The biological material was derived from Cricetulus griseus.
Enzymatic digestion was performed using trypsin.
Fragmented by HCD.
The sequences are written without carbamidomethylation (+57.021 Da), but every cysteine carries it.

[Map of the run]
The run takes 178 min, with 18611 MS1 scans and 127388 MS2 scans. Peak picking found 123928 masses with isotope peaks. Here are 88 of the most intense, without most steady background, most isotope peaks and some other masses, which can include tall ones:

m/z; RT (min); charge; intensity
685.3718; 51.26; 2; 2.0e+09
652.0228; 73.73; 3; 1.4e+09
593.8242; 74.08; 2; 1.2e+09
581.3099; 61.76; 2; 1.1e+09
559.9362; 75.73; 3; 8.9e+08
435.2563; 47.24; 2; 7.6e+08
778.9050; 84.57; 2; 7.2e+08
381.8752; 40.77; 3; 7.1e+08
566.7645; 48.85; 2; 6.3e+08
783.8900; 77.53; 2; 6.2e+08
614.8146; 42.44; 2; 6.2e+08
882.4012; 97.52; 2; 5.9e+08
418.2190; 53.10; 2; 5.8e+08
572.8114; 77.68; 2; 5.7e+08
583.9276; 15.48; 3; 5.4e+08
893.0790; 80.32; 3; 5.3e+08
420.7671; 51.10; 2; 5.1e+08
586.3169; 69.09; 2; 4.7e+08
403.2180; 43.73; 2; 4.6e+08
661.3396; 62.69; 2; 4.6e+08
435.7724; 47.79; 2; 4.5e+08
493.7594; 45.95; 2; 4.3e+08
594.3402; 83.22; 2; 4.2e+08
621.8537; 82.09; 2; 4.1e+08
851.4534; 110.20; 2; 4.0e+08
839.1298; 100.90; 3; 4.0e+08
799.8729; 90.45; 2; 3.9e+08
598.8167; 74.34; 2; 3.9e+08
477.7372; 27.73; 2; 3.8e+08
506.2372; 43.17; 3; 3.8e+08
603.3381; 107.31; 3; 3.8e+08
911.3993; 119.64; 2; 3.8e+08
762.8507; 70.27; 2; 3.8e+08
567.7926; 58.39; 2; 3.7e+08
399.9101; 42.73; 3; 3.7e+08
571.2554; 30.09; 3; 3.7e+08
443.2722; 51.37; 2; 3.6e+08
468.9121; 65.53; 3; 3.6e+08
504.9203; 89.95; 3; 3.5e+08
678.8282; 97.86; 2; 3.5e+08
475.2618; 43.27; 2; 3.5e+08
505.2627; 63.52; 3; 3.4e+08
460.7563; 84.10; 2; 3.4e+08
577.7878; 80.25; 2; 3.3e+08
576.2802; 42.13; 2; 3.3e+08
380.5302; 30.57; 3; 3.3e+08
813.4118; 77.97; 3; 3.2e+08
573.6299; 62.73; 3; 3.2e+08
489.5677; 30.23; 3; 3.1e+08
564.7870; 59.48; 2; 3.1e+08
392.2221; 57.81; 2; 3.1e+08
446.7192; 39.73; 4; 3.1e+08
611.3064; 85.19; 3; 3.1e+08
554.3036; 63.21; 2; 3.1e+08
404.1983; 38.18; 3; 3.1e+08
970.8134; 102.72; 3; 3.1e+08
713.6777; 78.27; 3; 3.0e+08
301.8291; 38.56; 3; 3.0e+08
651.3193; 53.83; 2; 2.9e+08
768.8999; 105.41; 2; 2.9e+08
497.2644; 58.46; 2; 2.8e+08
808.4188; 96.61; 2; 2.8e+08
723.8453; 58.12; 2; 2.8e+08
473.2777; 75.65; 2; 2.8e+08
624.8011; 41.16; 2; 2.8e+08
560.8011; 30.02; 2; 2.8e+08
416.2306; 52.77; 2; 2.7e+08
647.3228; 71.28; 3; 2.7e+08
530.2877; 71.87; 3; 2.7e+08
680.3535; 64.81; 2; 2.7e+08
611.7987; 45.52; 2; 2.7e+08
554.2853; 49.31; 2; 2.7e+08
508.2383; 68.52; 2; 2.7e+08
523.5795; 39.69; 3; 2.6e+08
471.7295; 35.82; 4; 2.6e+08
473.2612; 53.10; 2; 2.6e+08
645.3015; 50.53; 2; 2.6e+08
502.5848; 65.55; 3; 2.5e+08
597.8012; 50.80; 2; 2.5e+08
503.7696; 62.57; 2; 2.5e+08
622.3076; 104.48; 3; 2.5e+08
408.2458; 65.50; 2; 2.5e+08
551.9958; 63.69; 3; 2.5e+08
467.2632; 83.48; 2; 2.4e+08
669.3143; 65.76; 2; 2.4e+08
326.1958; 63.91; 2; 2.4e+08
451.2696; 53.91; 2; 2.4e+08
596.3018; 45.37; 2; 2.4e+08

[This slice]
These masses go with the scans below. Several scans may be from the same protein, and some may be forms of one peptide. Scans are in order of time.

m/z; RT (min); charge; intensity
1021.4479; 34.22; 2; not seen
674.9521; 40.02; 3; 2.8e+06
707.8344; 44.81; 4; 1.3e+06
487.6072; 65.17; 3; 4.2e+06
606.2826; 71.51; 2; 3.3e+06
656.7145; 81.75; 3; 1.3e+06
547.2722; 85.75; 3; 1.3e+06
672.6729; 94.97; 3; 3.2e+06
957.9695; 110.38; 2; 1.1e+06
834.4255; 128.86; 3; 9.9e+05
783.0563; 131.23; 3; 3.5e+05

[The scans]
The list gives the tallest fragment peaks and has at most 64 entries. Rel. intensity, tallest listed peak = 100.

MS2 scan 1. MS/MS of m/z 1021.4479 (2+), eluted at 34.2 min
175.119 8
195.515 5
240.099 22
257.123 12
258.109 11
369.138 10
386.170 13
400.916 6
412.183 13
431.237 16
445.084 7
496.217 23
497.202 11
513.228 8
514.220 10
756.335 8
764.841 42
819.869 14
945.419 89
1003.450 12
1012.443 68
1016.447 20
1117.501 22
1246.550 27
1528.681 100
Peak identities:
y1 +R 175.12
y3 +QQ 431.24
y8 945.42
y9 +A 1016.45
y10 +T 1117.50
y11 +E 1246.55
y14 +PGQ 1528.68
y14++ 764.84
b2 +QQ 257.12
b3 +E 386.17
b4 +Q 514.22
y14-NH3++ 756.34
y15-H2O++ 819.87
b2-NH3 240.10
b3-NH3 369.14
b4-H2O 496.22
b4-NH3 497.20
precursor-H2O++ 1012.44
int(QE) 258.11
int(EQPG) 412.18
int(PGQET) 513.23
Matches:
1. QQEQPGQETAPCAADQQR: 99%

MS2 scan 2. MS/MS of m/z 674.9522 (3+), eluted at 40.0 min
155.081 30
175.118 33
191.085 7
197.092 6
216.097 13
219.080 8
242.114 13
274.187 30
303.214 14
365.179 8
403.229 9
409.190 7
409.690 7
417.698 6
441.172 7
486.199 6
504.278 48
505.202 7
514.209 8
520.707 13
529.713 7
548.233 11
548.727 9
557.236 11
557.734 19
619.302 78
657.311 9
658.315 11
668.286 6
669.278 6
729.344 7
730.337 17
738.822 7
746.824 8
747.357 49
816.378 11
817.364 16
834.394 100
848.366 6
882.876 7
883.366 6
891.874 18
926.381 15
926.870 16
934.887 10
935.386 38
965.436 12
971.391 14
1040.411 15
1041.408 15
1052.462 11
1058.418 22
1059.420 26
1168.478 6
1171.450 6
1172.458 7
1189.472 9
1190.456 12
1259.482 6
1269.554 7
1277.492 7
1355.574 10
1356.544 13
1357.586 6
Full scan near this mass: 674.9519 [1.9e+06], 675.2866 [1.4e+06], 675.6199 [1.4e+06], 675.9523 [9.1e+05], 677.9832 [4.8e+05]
Peak identities:
y1 +R 175.12
y2 +V 274.19
y3 +E 403.23
y4 +T 504.28
y5 +D 619.30
y6 +Q 747.36
y7 +S 834.39
y7++ 417.70
y8 +M 965.44
y9 +S 1052.46
y12 +STD 1355.57
y13++ +H 746.82
y17++ 934.89
b2 +GP 155.08
b3 +S 242.11
b7 668.29
b10 +STD 971.39
b10++ 486.20
b11 +S 1058.42
b11++ 529.71
b12 +M 1189.47
y6-H2O 729.34
y6-NH3 730.34
y6-H2O++ 365.18
y7-H2O 816.38
y7-NH3 817.36
y7-NH3++ 409.19
y17-NH3++ 926.38
b11-H2O 1040.41
b11-H2O++ 520.71
b12-H2O 1171.45
precursor-NH3+++ 669.28
int(SM-CO) 191.09
int(SQ) 216.10
int(SM) 219.08
int(HSTD) 441.17
y7-NH3++ M+1 409.69
b11-H2O M+1 1041.41
b11 M+1 1059.42
b12-H2O M+1 1172.46
Matches:
1. GPSSAMHSTDSMSQDTEVR: 99%

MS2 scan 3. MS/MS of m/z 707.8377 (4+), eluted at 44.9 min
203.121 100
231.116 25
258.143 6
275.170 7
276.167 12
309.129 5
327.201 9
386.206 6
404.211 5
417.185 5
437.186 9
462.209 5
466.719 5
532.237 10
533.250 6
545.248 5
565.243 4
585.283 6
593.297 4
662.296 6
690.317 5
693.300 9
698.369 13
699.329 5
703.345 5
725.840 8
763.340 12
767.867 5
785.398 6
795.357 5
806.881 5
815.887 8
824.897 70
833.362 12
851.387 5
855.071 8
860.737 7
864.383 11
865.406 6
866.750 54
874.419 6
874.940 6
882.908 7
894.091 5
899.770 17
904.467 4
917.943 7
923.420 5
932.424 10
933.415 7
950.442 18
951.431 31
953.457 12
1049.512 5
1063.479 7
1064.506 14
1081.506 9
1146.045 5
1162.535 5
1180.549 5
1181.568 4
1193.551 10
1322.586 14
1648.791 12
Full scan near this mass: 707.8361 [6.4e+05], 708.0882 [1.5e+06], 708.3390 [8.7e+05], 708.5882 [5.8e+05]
Peak identities:
y2 +QK 275.17
y3 +E 404.21
y4 +E 533.25
y5 +E 662.30
y6 +T 763.34
y7 +T 864.38
y8 +S 951.43
y9 +L 1064.51
y10 +E 1193.55
y11 +E 1322.59
y12++ +K 725.84
y14 +PT 1648.79
y14++ 824.90
y15++ +V 874.42
y16++ +S 917.94
y17++ +A 953.46
y25+++ 866.75
y26+++ +V 899.77
b2 +MV 231.12
b9 795.36
b10 +Q 923.42
b10++ 462.21
b12 +AS 1081.51
b13 +V 1180.55
b18++ 882.91
y2-NH3 258.14
y3-H2O 386.21
y8-H2O 933.42
y13-NH3++ 767.87
y14-H2O++ 815.89
b12-H2O 1063.48
b12-H2O++ 532.24
b13-H2O 1162.54
a2 203.12
precursor-H2O++++ 703.35
int(GGGH) 309.13
int(PTK) 327.20
int(PTKEE) 585.28
int(PTKEEL) 698.37
Matches:
1. MVGGGHQGAQASVPTKEELSTTEEEQK: 99%

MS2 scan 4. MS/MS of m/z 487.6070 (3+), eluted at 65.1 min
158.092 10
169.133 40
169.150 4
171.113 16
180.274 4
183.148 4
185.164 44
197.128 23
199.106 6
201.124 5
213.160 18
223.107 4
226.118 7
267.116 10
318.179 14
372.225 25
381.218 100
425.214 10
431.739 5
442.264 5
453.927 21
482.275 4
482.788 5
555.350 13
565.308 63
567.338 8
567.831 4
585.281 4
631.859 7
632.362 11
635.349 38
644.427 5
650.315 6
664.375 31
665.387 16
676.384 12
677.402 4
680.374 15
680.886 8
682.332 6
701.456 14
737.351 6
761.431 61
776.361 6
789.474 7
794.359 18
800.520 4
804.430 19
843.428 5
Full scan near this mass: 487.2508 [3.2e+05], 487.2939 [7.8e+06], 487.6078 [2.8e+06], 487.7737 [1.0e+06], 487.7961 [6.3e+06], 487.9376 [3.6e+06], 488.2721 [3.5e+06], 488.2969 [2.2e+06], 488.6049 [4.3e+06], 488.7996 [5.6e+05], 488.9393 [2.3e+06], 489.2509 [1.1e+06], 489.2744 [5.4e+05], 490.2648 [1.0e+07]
Peak identities:
y3 +YSR 425.21
y5 +PL 635.35
y5++ 318.18
y8++ +SIK 482.28
y10++ +GI 567.34
y11++ +E 631.86
y12++ +P 680.37
y12+++ 453.93
b2 +TP 199.11
b6 585.28
y1-NH3 158.09
a2 171.11
y11++ M+1 632.36
Matches:
1. TPEGISIKPLYSR: 99%

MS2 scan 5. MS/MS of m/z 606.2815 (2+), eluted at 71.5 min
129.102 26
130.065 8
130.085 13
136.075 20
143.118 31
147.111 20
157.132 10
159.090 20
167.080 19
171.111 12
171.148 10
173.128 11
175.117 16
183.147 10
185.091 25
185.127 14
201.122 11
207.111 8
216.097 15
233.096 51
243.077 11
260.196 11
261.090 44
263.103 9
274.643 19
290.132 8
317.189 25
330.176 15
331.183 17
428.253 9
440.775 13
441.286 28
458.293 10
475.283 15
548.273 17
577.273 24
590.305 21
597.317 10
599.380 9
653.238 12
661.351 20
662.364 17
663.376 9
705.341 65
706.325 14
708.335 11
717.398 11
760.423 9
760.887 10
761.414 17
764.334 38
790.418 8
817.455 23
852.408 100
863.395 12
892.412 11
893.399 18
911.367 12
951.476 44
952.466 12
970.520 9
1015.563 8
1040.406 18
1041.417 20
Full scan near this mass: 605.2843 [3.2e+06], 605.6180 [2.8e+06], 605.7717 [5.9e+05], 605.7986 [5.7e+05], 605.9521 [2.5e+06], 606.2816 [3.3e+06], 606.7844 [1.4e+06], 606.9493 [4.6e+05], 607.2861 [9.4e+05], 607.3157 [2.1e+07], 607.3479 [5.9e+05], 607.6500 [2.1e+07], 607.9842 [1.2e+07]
Peak identities:
y1 +K 147.11
y2 +L 260.20
y4 +TN 475.28
y5 +D 590.31
y6 +D 705.34
y7 +F 852.41
y8 +V 951.48
b2 +EM 261.09
y1-H2O 129.10
y1-NH3 130.09
b2-H2O 243.08
a2 233.10
Matches:
1. EMVFDDTNLK: 99%

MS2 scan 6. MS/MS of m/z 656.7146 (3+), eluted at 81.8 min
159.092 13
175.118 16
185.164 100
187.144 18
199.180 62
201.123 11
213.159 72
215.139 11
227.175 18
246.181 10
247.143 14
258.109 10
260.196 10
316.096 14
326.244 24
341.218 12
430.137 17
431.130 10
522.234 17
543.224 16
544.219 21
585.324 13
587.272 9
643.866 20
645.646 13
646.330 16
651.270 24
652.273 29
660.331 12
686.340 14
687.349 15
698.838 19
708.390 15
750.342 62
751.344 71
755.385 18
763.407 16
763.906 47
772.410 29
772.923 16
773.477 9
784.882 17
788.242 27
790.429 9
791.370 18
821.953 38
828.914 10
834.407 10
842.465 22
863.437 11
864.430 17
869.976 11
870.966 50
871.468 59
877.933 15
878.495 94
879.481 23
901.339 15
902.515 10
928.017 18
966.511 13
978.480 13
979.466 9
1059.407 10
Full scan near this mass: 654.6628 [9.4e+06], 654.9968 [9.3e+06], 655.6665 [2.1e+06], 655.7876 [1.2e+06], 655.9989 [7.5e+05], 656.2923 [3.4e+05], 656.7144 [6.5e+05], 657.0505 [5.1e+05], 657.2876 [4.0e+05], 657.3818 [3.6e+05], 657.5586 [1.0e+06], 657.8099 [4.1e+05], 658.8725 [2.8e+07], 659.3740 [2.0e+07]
Peak identities:
y2 +IK 260.20
y7 773.48
y8 +E 902.52
y12++ 643.87
y13++ +E 708.39
y14++ +Q 772.41
y15++ +V 821.95
y16++ +L 878.50
y17++ +V 928.02
b2 +LV 213.16
b3 +L 326.24
y14-H2O++ 763.41
y14-NH3++ 763.91
y16-NH3++ 869.98
a2 185.16
int(EAG) 258.11
int(LVQ) 341.22
Matches:
1. LVLVQEAGKQEELVTAIK: 99%

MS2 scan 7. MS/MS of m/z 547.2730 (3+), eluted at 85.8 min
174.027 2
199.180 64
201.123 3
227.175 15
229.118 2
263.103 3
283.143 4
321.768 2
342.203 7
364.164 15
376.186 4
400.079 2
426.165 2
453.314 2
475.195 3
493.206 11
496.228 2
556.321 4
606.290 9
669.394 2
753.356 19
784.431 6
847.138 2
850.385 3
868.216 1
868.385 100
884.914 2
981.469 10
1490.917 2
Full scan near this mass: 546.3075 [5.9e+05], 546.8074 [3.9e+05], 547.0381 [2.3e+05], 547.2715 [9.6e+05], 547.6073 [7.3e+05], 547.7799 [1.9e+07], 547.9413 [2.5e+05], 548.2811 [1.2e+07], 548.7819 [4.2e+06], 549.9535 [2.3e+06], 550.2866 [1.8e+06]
Peak identities: nothing assigned
Matches: unknown

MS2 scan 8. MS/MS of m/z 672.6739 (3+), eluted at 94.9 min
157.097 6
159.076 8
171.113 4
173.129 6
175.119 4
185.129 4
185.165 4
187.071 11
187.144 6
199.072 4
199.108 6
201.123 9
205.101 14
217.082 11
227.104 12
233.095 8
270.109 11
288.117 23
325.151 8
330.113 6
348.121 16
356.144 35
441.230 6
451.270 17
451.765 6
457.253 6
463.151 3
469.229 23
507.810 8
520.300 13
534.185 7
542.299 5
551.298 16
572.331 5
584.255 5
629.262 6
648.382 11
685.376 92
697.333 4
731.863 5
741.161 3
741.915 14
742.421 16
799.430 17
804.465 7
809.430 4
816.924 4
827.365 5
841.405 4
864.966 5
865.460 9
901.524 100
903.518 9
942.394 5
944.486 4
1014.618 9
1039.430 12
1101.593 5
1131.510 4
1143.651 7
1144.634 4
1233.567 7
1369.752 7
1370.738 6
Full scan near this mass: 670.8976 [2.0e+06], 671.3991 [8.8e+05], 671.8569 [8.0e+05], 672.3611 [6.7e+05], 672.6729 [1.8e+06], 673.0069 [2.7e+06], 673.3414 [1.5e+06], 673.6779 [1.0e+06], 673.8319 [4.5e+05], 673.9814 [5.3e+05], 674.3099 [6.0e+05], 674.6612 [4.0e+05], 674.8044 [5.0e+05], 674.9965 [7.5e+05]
Peak identities:
y1 +R 175.12
y5 648.38
y7 +GV 804.47
y8 +P 901.52
y8++ 451.27
y9 +L 1014.62
y9++ 507.81
y10 +E 1143.65
y10++ 572.33
y12 +PE 1369.75
y12++ 685.38
y13++ +L 741.92
y14++ +D 799.43
y15++ +M 864.97
b2 +AD 187.07
b3 +T 288.12
b5 +MD 534.19
b3-H2O 270.11
b6-H2O 629.26
a2 159.08
int(GV) 157.10
int(DT-H2O) 199.07
int(PE-CO) 199.11
int(TM-CO) 205.10
int(DT) 217.08
int(PE) 227.10
int(TM) 233.10
int(DTM-H2O) 330.11
int(DTM) 348.12
int(PEE) 356.14
int(DTMD) 463.15
int(LPEE) 469.23
y13++ M+1 742.42
y15++ M+1 865.46
Matches:
1. ADTMDLPEELPGVKPFTR: 99%

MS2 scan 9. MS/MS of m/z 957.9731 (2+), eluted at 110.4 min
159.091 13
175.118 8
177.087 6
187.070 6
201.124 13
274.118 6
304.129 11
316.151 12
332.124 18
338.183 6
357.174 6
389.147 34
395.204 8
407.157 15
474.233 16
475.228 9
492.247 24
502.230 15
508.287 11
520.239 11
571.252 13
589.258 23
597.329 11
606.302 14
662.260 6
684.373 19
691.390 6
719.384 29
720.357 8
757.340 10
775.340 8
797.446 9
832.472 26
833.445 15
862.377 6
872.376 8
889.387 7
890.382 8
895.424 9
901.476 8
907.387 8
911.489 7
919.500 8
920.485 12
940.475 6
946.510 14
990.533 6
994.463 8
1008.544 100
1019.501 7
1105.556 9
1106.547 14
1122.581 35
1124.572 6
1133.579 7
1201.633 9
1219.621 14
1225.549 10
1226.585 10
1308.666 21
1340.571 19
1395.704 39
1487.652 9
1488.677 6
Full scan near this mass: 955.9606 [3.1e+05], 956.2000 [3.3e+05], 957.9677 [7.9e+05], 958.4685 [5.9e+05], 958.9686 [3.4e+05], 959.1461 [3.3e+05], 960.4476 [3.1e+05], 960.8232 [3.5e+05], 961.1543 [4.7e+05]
Peak identities:
y2 +SA 177.09
y6 597.33
y7 +S 684.37
y8 +L 797.45
y9 +N 911.49
y10 +P 1008.54
y11 +N 1122.58
y12 +W 1308.67
y13 +S 1395.70
b2 +EG 187.07
b4 +YG 407.16
b5 +L 520.24
b8 +SWN 907.39
y10-H2O 990.53
y11-NH3 1105.56
b3-H2O 332.12
b4-H2O 389.15
b5-H2O 502.23
b6-H2O 589.26
b7-H2O 775.34
b8-H2O 889.39
b8-NH3 890.38
a5 492.25
int(LS) 201.12
int(SW) 274.12
int(LSGH) 395.20
imm W 159.09
Matches:
1. EGYGLSWNPNLSGHLLSA: 99%

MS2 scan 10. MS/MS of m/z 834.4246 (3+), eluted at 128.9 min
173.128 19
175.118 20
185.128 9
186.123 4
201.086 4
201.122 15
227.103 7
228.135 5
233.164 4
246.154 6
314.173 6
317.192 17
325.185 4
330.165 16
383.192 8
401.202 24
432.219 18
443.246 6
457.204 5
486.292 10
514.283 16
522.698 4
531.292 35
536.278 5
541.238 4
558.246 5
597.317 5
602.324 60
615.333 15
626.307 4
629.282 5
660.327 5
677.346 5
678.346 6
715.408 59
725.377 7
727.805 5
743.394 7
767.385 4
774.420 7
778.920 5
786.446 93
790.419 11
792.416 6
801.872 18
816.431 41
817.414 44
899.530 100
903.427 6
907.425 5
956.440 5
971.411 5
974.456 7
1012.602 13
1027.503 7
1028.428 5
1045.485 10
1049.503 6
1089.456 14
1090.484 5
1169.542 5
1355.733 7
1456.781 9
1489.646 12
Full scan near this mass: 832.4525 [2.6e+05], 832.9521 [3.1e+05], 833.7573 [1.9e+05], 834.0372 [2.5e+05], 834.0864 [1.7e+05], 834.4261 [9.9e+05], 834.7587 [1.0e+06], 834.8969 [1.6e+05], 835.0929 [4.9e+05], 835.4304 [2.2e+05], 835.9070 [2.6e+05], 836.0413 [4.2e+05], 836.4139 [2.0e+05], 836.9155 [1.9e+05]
Peak identities:
y1 +R 175.12
y2 +A 246.15
y3 +A 317.19
y4 +D 432.22
y5 +V 531.29
y6 +A 602.32
y7 +L 715.41
y8 +A 786.45
y9 +L 899.53
y10 +I 1012.60
y14 1355.73
y15 +T 1456.78
b2 +SL 201.12
b3 +E 330.17
b4 +A 401.20
b5 +L 514.28
b6 +T 615.33
b7 +Q 743.39
b8 +C 903.43
b9 +A 974.46
b10 +A 1045.49
b15 1489.65
b4-H2O 383.19
b6-H2O 597.32
b7-H2O 725.38
b9-H2O 956.44
a2 173.13
a5 486.29
int(AL) 185.13
int(EA) 201.09
int(NI) 228.14
int(LEA) 314.17
Matches:
1. SLEALTQCAATGDGNILALAVDAAR: 99%

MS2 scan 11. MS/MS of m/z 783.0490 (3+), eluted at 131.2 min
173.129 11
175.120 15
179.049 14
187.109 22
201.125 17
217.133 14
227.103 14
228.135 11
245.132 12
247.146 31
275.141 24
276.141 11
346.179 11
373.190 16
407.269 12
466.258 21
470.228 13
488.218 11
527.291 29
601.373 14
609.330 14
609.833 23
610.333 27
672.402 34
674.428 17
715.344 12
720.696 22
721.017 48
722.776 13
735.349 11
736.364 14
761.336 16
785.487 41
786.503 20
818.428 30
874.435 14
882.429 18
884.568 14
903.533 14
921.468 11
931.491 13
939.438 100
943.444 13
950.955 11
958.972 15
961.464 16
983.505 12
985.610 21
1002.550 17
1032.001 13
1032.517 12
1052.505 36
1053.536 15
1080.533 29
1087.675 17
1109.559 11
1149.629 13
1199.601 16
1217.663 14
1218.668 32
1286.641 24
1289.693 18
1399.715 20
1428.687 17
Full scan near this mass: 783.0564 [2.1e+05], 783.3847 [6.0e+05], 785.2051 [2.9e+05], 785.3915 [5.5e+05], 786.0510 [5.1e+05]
Peak identities:
y6 735.35
y7 +F 882.43
y8 +G 939.44
y8++ 470.23
y10 +FL 1199.60
y11 +S 1286.64
y12 +L 1399.72
y17++ 1032.00
y18++ +P 1080.53
b2 +VS 187.11
int(PFQ) 373.19
int(PFQD) 488.22
int(PFQDCI) 761.34
Matches:
1. VSPFQDCILSFLGFSDEEKK isolated at M+1: 90%

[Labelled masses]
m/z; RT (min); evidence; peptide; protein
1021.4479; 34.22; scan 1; QQEQPGQETAPCAADQQR; Lrba
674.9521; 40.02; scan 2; GPSSAMHSTDSMSQDTEVR; Ptpn1
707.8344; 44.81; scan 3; MVGGGHQGAQASVPTKEELSTTEEEQK; Ptpn1
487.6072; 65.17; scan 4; TPEGISIKPLYSR; Mmut
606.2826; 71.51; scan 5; EMVFDDTNLK; Ptpn1
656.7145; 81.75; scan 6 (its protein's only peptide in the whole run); LVLVQEAGKQEELVTAIK; Protein ECT2-like protein (A0A061INI9) (rests on one peptide)
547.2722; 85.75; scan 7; unassigned; -
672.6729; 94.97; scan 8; ADTMDLPEELPGVKPFTR; Mmut
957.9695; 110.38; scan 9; EGYGLSWNPNLSGHLLSA; Rbbp4
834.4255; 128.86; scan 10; SLEALTQCAATGDGNILALAVDAAR; Mmut
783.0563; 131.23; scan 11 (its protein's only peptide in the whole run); VSPFQDCILSFLGFSDEEKK isolated at M+1; Protein ECT2-like protein (A0A061INI9) (rests on one peptide)

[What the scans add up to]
- Scans 2, 3 and 5: 3 peptides of Tyrosine-protein phosphatase non-receptor type (Ptpn1, A0A9J7G7K2). These scans cover residues 132-141, 352-370 and 373-399 of its 439 residues.
- Scans 4, 8 and 10: 3 peptides of Methylmalonyl-CoA mutase, mitochondrial (Mmut, A0A061ILK7). These scans cover residues 61-91 and 531-555 of its 748 residues.
- Scans 6 and 11: 2 peptides of Protein ECT2-like protein (H671_1g2149, A0A061INI9). These scans cover residues 52-69 and 267-286 of its 920 residues.